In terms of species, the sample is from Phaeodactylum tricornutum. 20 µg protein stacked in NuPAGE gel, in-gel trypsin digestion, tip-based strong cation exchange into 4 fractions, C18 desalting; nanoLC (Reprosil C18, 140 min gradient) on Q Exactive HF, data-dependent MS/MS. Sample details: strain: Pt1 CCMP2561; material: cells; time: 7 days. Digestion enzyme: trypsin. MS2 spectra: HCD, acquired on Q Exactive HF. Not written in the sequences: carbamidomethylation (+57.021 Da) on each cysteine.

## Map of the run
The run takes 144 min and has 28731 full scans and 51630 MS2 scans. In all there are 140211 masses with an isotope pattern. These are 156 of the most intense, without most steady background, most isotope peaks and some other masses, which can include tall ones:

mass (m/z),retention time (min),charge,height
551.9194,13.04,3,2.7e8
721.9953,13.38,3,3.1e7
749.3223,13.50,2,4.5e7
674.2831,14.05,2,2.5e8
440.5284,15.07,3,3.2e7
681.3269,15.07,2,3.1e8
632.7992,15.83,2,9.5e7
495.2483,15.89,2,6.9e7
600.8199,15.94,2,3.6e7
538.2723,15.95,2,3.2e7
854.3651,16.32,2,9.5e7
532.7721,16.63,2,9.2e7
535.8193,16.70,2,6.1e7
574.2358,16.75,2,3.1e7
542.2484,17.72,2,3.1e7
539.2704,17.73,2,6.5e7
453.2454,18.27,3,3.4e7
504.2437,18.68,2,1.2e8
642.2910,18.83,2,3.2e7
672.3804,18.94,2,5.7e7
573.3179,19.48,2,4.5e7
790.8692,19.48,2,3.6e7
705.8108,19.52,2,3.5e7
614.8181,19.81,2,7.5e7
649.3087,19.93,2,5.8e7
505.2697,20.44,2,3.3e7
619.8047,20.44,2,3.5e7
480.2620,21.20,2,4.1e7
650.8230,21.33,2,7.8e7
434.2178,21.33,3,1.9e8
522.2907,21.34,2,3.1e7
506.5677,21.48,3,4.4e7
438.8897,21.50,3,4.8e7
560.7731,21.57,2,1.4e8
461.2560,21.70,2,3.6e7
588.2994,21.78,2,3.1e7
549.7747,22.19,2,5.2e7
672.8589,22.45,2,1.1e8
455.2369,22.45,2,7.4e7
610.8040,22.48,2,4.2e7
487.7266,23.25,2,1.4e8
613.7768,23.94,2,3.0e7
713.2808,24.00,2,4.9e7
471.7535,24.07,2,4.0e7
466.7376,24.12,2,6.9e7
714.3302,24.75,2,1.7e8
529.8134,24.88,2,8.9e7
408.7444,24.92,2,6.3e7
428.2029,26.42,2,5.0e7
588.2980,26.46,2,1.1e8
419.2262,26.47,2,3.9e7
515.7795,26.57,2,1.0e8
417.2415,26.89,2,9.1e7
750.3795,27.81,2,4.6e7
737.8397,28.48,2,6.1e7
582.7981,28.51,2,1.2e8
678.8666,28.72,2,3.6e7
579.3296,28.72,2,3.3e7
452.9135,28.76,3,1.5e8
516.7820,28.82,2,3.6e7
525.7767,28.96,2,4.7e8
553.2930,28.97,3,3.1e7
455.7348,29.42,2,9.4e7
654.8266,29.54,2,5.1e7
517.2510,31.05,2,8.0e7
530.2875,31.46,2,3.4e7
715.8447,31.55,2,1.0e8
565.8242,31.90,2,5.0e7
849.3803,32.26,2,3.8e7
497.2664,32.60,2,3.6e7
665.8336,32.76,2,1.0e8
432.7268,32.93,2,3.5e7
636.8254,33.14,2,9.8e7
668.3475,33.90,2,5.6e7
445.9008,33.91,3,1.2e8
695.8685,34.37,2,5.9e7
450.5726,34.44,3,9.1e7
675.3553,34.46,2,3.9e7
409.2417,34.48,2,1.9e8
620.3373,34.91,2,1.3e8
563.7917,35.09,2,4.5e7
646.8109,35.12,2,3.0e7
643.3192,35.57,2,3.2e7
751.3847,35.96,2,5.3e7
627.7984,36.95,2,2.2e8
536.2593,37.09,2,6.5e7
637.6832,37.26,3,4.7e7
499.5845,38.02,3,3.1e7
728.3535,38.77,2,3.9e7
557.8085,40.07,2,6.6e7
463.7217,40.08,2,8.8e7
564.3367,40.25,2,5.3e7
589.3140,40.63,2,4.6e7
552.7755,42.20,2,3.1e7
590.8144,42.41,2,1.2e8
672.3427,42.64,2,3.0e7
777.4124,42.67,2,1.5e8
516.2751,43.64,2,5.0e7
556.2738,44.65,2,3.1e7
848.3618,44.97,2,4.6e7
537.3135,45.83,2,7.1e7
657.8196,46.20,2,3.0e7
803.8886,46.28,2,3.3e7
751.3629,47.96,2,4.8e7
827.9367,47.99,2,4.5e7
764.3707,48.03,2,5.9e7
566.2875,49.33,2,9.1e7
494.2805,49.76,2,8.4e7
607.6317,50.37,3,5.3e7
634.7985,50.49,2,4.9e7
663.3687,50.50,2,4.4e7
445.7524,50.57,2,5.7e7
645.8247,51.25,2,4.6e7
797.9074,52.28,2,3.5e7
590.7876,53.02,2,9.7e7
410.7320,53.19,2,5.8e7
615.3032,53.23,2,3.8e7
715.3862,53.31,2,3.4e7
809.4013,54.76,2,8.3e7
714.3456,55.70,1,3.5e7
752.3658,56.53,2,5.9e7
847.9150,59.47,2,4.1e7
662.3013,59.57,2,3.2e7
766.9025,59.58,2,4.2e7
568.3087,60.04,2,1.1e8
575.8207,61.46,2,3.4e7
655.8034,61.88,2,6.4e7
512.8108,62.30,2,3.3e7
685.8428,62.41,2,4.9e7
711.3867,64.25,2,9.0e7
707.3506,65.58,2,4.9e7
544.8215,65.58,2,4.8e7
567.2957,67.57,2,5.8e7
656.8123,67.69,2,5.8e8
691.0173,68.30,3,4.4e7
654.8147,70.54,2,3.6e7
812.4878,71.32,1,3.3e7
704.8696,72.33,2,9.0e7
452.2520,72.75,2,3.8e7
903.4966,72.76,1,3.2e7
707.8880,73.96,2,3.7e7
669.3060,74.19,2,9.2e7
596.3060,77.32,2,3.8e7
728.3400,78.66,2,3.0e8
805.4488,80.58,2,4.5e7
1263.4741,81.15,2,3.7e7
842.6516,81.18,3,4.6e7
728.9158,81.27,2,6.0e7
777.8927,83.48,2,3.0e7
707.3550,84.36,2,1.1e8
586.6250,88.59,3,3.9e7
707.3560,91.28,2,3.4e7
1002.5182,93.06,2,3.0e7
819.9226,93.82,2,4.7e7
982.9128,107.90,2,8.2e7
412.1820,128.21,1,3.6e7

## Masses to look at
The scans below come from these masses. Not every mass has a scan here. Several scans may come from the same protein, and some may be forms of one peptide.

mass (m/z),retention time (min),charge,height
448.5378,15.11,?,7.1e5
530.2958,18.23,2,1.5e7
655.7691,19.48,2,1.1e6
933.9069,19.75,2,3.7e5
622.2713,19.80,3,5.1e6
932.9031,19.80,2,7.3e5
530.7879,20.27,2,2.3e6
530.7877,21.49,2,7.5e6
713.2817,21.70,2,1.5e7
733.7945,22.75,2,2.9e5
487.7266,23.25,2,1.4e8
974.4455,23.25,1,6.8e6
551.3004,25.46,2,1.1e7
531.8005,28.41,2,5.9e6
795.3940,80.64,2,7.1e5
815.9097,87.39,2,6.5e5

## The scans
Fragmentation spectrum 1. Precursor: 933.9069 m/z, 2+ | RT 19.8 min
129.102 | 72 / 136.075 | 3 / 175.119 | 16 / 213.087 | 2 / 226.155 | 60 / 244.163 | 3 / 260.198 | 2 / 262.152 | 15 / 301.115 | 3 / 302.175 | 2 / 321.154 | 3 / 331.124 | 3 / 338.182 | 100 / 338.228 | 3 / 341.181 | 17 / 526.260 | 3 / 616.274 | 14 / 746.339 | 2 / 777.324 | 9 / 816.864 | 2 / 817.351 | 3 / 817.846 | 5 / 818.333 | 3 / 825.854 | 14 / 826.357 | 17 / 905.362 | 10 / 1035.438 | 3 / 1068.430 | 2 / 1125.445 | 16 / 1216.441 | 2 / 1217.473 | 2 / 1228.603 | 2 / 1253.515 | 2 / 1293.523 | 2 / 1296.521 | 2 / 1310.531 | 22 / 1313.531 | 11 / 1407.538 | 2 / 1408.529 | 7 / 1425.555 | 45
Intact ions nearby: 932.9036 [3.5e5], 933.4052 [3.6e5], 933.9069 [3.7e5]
Identified fragments: 175.119 y1 +R, 338.182 y2 +Y, 616.274 y4 +YD, 818.333 y6 +SD, 905.362 y7 +S, 1068.430 y8 +Y, 1125.445 y9 +G, 1253.515 y10 +Q, 1310.531 y11 +G, 1425.555 y12 +N[Deamidated], 777.324 y13++ +K, 825.854 y14++ +P, 321.154 y2-NH3, 1407.538 y12-H2O, 1408.529 y12-NH3, 817.351 y14-NH3++, 213.087 DP internal, 226.155 PK internal, 301.115 N[Deamidated]GQ internal, 341.181 DPK internal, 526.260 PKN[Deamidated]GQ internal, 136.075 Imm-Y, 817.846 y14-NH3++ M+1, 826.357 y14++ M+1
Peptide: VDPKN[Deamidated]GQGYSSDYDYR picked at isotope +2
Conf.: 0.90

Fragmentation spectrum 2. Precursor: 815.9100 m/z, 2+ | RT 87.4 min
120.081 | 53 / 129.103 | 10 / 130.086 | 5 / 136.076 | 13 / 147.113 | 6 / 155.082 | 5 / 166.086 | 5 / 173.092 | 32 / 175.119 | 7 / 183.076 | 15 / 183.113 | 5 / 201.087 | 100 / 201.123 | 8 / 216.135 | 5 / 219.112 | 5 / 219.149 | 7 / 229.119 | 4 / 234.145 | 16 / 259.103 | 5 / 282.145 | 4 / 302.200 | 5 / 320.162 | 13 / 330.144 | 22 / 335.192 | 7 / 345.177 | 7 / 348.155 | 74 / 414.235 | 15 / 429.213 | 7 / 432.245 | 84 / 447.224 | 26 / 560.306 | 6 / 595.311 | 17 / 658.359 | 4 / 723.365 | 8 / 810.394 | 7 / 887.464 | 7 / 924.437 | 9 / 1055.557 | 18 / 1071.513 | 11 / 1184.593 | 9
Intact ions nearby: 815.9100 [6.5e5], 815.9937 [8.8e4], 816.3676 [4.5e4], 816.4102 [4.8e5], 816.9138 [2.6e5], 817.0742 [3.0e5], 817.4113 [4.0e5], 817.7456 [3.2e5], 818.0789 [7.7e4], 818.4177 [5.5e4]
Identified fragments: 147.113 y1 +K, 234.145 y2 +S, 335.192 y3 +T, 432.245 y4 +P, 595.311 y5 +Y, 723.365 y7 +GA, 810.394 y8 +S, 924.437 y9 +N, 1071.513 y10 +F, 1184.593 y11 +L, 201.087 b2 +[Acetyl]-SA, 348.155 b3 +F, 447.224 b4 +V, 560.306 b5 +L, 129.103 y1-H2O, 130.086 y1-NH3, 216.135 y2-H2O, 414.235 y4-H2O, 183.076 b2-H2O, 330.144 b3-H2O, 429.213 b4-H2O, 173.092 a2, 320.162 a3, 219.112 AF internal, 259.103 NSG internal, 120.081 Imm-F, 136.076 Imm-Y
Peptide: [Acetyl]-SAFVLFNSGAYPTSK
Conf.: 0.85

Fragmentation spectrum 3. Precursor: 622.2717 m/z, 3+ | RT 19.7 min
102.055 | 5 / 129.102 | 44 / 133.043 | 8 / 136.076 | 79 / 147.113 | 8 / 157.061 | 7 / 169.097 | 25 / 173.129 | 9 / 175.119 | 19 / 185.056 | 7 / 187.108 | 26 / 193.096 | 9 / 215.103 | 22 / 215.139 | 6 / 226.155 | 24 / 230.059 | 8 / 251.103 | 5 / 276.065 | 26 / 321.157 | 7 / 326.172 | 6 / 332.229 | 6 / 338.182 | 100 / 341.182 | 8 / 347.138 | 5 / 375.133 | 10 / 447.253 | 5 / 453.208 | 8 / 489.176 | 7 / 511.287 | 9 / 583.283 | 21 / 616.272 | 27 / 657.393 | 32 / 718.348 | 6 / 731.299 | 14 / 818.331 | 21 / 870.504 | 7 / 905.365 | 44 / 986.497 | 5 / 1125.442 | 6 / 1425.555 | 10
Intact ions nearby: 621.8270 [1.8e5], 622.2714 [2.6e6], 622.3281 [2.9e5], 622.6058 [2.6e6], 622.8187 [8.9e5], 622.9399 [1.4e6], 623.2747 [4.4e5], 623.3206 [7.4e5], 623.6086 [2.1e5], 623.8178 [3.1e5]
Identified fragments: 175.119 y1 +R, 338.182 y2 +Y, 453.208 y3 +D, 616.272 y4 +Y, 731.299 y5 +D, 818.331 y6 +S, 905.365 y7 +S, 1125.442 y9 +GY, 1425.555 y12 +N[Deamidated]GQ, 215.103 b2 +VD, 321.157 y2-NH3, 187.108 a2, 226.155 PK internal, 251.103 YS internal, 341.182 DPK internal, 583.283 PKN[Deamidated]GQG internal, 136.076 Imm-Y
Peptide: VDPKN[Deamidated]GQGYSSDYDYR
Conf.: 0.85

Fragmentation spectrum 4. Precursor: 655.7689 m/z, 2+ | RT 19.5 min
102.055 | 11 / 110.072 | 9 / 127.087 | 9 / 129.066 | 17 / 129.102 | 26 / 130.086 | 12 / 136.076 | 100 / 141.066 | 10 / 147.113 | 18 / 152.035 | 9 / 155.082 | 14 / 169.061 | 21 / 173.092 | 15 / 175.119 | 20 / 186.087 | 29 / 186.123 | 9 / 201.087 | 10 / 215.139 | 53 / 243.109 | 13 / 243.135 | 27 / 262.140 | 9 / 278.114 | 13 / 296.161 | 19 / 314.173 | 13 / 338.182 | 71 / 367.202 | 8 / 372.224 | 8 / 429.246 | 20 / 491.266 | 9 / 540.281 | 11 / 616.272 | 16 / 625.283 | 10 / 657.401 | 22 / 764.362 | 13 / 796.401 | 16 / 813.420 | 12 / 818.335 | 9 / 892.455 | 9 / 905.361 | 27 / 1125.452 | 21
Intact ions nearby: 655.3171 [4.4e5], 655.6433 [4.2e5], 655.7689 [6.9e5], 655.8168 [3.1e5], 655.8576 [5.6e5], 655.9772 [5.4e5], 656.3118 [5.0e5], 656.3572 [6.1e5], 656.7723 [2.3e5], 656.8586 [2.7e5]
Relative to scan 3, the neutral mass is about 554.27 Da lighter. The peaks in common include that scan's y1, y2, y4, y6, y7 and y9.
Identified fragments: 175.119 y1 +R, 338.182 y2 +Y, 616.272 y4 +YD, 818.335 y6 +SD, 905.361 y7 +S, 1125.452 y9 +GY, 186.087 b2 +GQ, 243.109 b3 +G, 169.061 b2-NH3, 136.076 Imm-Y
Peptide: GQGYSSDYDYR
Conf.: 0.99

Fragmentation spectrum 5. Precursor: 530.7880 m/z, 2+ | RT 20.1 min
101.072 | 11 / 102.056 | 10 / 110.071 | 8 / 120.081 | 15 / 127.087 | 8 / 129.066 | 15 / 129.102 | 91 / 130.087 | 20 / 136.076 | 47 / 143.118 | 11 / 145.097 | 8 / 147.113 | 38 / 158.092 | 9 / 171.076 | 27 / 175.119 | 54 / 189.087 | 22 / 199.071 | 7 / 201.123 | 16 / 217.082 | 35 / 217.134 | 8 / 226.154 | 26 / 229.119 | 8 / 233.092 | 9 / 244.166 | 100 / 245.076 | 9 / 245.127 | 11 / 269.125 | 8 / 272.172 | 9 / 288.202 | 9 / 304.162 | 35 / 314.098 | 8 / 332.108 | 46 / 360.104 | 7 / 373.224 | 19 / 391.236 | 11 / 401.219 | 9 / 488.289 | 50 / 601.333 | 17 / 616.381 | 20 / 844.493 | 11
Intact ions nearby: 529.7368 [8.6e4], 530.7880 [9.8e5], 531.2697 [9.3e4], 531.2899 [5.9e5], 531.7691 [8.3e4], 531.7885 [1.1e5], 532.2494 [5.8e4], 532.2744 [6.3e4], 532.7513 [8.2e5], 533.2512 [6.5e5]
Identified fragments: 147.113 y1 +K, 244.166 y2 +P, 391.236 y3 +F, 488.289 y4 +P, 616.381 y5 +K, 844.493 y7 +DI, 217.082 b2 +TN[Deamidated], 332.108 b3 +D, 129.102 y1-H2O, 130.087 y1-NH3, 226.154 y2-H2O, 373.224 y3-H2O, 199.071 b2-H2O, 314.098 b3-H2O, 189.087 a2, 201.123 DI-CO internal, 217.134 PF-CO internal, 229.119 DI internal, 245.127 PF internal, 120.081 Imm-F
Peptide: TN[Deamidated]DIKPFPK
Conf.: 0.99

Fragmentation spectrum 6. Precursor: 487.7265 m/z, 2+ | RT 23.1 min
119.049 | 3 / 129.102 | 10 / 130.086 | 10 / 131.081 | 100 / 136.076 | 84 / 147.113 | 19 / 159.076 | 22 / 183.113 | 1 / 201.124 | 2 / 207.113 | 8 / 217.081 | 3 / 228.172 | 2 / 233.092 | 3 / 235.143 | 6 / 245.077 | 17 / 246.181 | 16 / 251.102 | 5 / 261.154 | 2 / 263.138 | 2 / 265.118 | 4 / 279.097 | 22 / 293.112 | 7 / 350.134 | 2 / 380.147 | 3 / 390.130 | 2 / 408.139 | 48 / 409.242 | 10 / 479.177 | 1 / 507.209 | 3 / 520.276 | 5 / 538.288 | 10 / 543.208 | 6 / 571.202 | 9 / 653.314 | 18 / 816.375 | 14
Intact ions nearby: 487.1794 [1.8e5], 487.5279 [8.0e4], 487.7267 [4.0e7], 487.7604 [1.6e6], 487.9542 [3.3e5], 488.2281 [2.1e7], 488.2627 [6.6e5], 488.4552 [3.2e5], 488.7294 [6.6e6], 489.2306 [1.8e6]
Identified fragments: 147.113 y1 +K, 246.181 y2 +V, 409.242 y3 +Y, 538.288 y4 +E, 653.314 y5 +D, 816.375 y6 +Y, 159.076 b2 +SA, 129.102 y1-H2O, 130.086 y1-NH3, 228.172 y2-H2O, 520.276 y4-H2O, 131.081 a2, 217.081 DE-CO internal, 235.143 YV-CO internal, 245.077 DE internal, 251.102 YD-CO internal, 263.138 YV internal, 265.118 EY-CO internal, 279.097 YD internal, 293.112 EY internal, 350.134 AYD internal, 390.130 YDE-H2O internal, 408.139 YDE internal, 479.177 AYDE internal, 507.209 DEYV internal, 571.202 YDEY internal, 136.076 Imm-Y
Peptide: SAYDEYVK
Conf.: 0.99

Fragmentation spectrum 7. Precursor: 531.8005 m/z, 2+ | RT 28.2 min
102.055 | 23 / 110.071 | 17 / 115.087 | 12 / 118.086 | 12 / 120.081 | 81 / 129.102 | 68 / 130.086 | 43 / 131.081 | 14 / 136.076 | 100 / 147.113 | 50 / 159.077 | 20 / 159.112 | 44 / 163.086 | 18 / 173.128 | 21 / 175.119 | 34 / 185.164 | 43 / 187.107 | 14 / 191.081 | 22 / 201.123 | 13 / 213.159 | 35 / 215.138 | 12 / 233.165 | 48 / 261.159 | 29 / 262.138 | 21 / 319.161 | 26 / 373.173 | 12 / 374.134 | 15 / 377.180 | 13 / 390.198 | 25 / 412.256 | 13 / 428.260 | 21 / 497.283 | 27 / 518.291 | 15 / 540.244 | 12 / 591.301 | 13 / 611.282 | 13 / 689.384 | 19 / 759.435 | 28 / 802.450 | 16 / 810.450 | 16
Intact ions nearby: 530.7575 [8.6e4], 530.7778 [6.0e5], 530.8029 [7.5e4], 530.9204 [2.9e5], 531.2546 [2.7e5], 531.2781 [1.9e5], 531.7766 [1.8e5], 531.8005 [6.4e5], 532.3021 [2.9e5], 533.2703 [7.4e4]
Identified fragments: 147.113 y1 +K, 262.138 y2 +D, 319.161 y3 +G, 390.198 y4 +A, 518.291 y5 +K, 759.435 y8 +AAV, 130.086 y1-NH3, 373.173 y4-NH3, 129.102 a1, 120.081 Imm-F
Peptide: [Carbamyl]-IFAAVKAGDK
Conf.: 0.30
Runners-up: IFAAVK[Carbamyl]AGDK [0.15]
The site of the modification is ambiguous.

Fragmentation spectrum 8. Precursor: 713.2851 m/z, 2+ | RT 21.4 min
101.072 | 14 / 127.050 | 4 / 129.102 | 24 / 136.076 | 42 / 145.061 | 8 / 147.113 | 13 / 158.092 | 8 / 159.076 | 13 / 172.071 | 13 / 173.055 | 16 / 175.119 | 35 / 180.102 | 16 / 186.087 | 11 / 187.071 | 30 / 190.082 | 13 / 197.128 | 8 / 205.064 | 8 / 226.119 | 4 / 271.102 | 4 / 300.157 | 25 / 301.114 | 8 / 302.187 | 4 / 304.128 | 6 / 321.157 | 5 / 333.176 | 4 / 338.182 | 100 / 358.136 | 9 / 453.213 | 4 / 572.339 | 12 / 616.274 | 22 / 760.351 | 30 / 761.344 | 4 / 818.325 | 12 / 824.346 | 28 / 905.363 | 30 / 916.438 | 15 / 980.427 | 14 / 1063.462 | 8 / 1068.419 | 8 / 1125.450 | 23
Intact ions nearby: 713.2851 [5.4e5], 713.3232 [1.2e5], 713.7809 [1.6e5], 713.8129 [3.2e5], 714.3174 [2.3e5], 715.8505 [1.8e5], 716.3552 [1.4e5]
Compared with scan 3, this peptide measures about 439.24 Da lighter. The peaks in common include that scan's y1, y2, y3, y4, y6, y7 and y9.
Identified fragments: 175.119 y1 +R, 338.182 y2 +Y, 453.213 y3 +D, 616.274 y4 +Y, 818.325 y6 +SD, 905.363 y7 +S, 1068.419 y8 +Y, 1125.450 y9 +G, 173.055 b2 +N[Deamidated]G, 301.114 b3 +Q, 358.136 b4 +G, 158.092 y1-NH3, 321.157 y2-NH3, 145.061 a2, 186.087 GQ internal, 101.072 Imm-Q, 136.076 Imm-Y
Peptide: N[Deamidated]GQGYSSDYDYR
Conf.: 0.95

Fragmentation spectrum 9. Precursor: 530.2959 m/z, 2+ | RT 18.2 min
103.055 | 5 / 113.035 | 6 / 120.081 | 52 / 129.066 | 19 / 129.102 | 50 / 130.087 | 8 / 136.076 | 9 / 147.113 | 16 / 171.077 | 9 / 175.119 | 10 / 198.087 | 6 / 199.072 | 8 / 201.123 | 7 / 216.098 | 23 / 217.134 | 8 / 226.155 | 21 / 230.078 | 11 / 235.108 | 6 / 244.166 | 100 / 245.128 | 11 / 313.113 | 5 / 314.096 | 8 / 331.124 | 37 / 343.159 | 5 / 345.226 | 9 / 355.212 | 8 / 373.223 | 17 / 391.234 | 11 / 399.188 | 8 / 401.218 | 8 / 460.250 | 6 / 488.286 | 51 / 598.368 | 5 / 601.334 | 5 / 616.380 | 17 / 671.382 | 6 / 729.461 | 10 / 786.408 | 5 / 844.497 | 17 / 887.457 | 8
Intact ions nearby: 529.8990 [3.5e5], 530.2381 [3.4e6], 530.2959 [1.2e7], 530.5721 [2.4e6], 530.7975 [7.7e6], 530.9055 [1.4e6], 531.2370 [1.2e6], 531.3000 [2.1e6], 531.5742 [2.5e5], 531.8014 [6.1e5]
Compared with scan 5, this peptide measures about 0.98 Da lighter. Recurring here: scan 5's y1, y2, y3, y4, y5 and y7. Shifted by that mass: scan 5's b2 to 216.098, b3 to 331.124.
Identified fragments: 147.113 y1 +K, 244.166 y2 +P, 391.234 y3 +F, 488.286 y4 +P, 616.380 y5 +K, 729.461 y6 +I, 844.497 y7 +D, 216.098 b2 +TN, 331.124 b3 +D, 129.102 y1-H2O, 130.087 y1-NH3, 226.155 y2-H2O, 373.223 y3-H2O, 198.087 b2-H2O, 199.072 b2-NH3, 313.113 b3-H2O, 314.096 b3-NH3, 217.134 PF-CO internal, 230.078 ND internal, 245.128 PF internal, 343.159 NDI internal, 120.081 Imm-F
Peptide: TNDIKPFPK
Conf.: 0.99

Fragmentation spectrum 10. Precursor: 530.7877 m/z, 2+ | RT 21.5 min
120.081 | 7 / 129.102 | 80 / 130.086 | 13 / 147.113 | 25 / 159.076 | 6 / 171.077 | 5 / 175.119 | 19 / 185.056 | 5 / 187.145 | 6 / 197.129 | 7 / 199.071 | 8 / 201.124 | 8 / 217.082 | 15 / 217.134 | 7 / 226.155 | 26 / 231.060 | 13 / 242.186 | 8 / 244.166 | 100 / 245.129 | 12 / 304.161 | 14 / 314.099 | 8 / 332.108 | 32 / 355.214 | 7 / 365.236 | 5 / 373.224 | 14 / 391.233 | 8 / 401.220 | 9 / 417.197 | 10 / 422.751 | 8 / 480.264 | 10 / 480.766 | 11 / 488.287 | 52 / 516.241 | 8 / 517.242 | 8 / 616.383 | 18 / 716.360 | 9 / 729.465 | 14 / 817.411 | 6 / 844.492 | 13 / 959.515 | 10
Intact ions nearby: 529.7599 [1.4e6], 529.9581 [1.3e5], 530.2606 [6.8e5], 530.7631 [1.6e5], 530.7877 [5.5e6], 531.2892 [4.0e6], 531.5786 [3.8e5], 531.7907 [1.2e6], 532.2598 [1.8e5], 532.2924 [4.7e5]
The same precursor as scan 5. Shared peaks include scan 5's b2, b3, y1, y2, y3, y4, y5 and y7.
Identified fragments: 147.113 y1 +K, 244.166 y2 +P, 391.233 y3 +F, 488.287 y4 +P, 616.383 y5 +K, 729.465 y6 +I, 365.236 y6++, 844.492 y7 +D, 422.751 y7++, 959.515 y8 +N[Deamidated], 480.264 y8++, 217.082 b2 +TN[Deamidated], 332.108 b3 +D, 817.411 b7, 129.102 y1-H2O, 130.086 y1-NH3, 226.155 y2-H2O, 373.224 y3-H2O, 199.071 b2-H2O, 314.099 b3-H2O, 217.134 PF-CO internal, 231.060 N[Deamidated]D internal, 242.186 IK internal, 245.129 PF internal, 120.081 Imm-F, 480.766 y8++ M+1
Peptide: TN[Deamidated]DIKPFPK
Conf.: 0.99

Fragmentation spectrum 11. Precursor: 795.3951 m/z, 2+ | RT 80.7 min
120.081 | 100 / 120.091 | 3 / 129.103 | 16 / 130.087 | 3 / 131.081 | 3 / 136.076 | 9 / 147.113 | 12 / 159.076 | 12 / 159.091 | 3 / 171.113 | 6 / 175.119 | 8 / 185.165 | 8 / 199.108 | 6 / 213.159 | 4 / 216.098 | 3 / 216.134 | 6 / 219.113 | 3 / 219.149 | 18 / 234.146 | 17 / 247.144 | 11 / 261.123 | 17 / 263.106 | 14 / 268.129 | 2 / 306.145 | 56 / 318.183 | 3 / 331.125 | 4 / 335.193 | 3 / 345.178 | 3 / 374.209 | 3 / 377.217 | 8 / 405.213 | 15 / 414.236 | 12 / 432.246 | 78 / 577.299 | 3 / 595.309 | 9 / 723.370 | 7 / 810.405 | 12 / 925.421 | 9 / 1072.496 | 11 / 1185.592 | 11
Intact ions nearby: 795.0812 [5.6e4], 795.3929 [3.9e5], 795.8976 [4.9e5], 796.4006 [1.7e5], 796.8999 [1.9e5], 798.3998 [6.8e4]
Compared with scan 2, the neutral mass is about 41.03 Da lighter. Recurring here: scan 2's y1, y2, y3, y4, y5, y7 and y8.
Identified fragments: 147.113 y1 +K, 234.146 y2 +S, 335.193 y3 +T, 432.246 y4 +P, 595.309 y5 +Y, 723.370 y7 +GA, 810.405 y8 +S, 925.421 y9 +N[Deamidated], 1072.496 y10 +F, 159.076 b2 +SA, 306.145 b3 +F, 405.213 b4 +V, 129.103 y1-H2O, 130.087 y1-NH3, 216.134 y2-H2O, 414.236 y4-H2O, 577.299 y5-H2O, 131.081 a2, 377.217 a4, 171.113 PT-CO internal, 185.165 VL-CO internal, 199.108 PT internal, 213.159 VL internal, 216.098 SGA internal, 219.113 AF internal, 219.149 FV-CO internal, 247.144 FV internal, 261.123 YP internal, 318.183 AFV internal, 331.125 N[Deamidated]SGA internal, 120.081 Imm-F, 136.076 Imm-Y
Peptide: SAFVLFN[Deamidated]SGAYPTSK
Conf.: 0.99

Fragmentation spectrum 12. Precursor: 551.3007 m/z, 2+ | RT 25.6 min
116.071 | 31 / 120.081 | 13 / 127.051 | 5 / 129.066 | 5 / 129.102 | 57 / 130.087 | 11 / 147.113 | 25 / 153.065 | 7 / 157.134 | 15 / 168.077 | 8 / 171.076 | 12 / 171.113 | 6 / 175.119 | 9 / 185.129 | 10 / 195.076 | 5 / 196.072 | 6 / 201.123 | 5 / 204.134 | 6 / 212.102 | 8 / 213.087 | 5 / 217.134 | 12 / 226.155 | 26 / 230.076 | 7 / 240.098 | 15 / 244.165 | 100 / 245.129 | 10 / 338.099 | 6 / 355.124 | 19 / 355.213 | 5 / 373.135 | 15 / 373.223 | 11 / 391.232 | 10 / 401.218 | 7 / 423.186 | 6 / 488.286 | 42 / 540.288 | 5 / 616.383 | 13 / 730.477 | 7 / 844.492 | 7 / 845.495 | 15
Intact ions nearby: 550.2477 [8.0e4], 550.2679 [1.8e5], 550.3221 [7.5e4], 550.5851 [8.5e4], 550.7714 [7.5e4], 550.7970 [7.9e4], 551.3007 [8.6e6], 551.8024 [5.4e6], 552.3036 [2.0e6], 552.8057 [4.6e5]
Compared with scan 9, this peptide measures about 42.01 Da heavier. Recurring here: scan 9's y1, y2, y3, y4, y5 and y7. Moved by the same mass: that scan's b3 to 373.135.
Identified fragments: 147.113 y1 +K, 244.165 y2 +P, 391.232 y3 +F, 488.286 y4 +P, 616.383 y5 +K, 844.492 y7 +DI, 373.135 b3 +[Acetyl]-TND, 129.102 y1-H2O, 130.087 y1-NH3, 226.155 y2-H2O, 373.223 y3-H2O, 240.098 b2-H2O, 355.124 b3-H2O, 116.071 a1, 217.134 PF-CO internal, 230.076 ND internal, 245.129 PF internal, 120.081 Imm-F
Peptide: [Acetyl]-TNDIKPFPK
Conf.: 0.90

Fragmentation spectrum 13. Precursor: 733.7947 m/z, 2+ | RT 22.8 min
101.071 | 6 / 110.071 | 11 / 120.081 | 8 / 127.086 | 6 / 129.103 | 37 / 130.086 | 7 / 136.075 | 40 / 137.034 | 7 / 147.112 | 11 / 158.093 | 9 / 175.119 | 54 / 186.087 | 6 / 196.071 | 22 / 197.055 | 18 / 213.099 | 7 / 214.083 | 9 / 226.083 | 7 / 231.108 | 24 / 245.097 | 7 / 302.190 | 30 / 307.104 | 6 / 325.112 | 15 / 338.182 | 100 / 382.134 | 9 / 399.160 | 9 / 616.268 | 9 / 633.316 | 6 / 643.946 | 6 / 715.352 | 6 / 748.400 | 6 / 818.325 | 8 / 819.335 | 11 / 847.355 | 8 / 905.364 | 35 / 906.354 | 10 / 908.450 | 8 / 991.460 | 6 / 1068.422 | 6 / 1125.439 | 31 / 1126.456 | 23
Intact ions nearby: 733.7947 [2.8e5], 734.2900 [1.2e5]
Identified fragments: 175.119 y1 +R, 338.182 y2 +Y, 616.268 y4 +YD, 818.325 y6 +SD, 905.364 y7 +S, 1068.422 y8 +Y, 1125.439 y9 +G, 214.083 b2 +[Acetyl]-NG, 399.160 b4 +QG, 158.093 y1-NH3, 196.071 b2-H2O, 197.055 b2-NH3, 325.112 b3-NH3, 382.134 b4-NH3, 186.087 a2, 101.071 Imm-Q, 136.075 Imm-Y
Peptide: [Acetyl]-NGQGYSSDYDYR
Conf.: 0.30

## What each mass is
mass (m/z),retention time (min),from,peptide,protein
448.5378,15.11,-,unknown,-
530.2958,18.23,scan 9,TNDIKPFPK,Photosystem II Psb31 protein domain-containing protein (A0A8J9SXJ5)
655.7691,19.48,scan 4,GQGYSSDYDYR,Photosystem II Psb31 protein domain-containing protein (A0A8J9SXJ5)
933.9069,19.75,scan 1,VDPKN[Deamidated]GQGYSSDYDYR picked at isotope +2,Photosystem II Psb31 protein domain-containing protein (A0A8J9SXJ5)
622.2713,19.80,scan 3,VDPKN[Deamidated]GQGYSSDYDYR,Photosystem II Psb31 protein domain-containing protein (A0A8J9SXJ5)
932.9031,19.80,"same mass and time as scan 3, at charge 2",VDPKN[Deamidated]GQGYSSDYDYR,Photosystem II Psb31 protein domain-containing protein (A0A8J9SXJ5)
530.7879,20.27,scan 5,TN[Deamidated]DIKPFPK,Photosystem II Psb31 protein domain-containing protein (A0A8J9SXJ5)
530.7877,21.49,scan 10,TN[Deamidated]DIKPFPK,Photosystem II Psb31 protein domain-containing protein (A0A8J9SXJ5)
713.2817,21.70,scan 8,N[Deamidated]GQGYSSDYDYR,Photosystem II Psb31 protein domain-containing protein (A0A8J9SXJ5)
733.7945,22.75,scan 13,[Acetyl]-NGQGYSSDYDYR (only a guess),"Photosystem II Psb31 protein domain-containing protein (A0A8J9SXJ5), if the peptide is right"
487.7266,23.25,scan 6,SAYDEYVK,Photosystem II Psb31 protein domain-containing protein (A0A8J9SXJ5)
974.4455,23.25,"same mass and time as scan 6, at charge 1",SAYDEYVK,Photosystem II Psb31 protein domain-containing protein (A0A8J9SXJ5)
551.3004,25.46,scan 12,[Acetyl]-TNDIKPFPK,Photosystem II Psb31 protein domain-containing protein (A0A8J9SXJ5)
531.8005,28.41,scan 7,[Carbamyl]-IFAAVKAGDK (only a guess),"Photosystem II Psb31 protein domain-containing protein (A0A8J9SXJ5), if the peptide is right"
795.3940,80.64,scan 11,SAFVLFN[Deamidated]SGAYPTSK,Photosystem II Psb31 protein domain-containing protein (A0A8J9SXJ5)
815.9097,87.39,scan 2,[Acetyl]-SAFVLFNSGAYPTSK,Photosystem II Psb31 protein domain-containing protein (A0A8J9SXJ5)

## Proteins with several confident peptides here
- Scans 1, 2, 3, 4, 5, 6, 8, 9, 10, 11 and 12: 6 peptides of Photosystem II Psb31 protein domain-containing protein (PTTT1_LOCUS8987, A0A8J9SXJ5). These scans cover residues 73-87 and 116-148 of its 159 residues. Scans 7 and 13 may belong here too.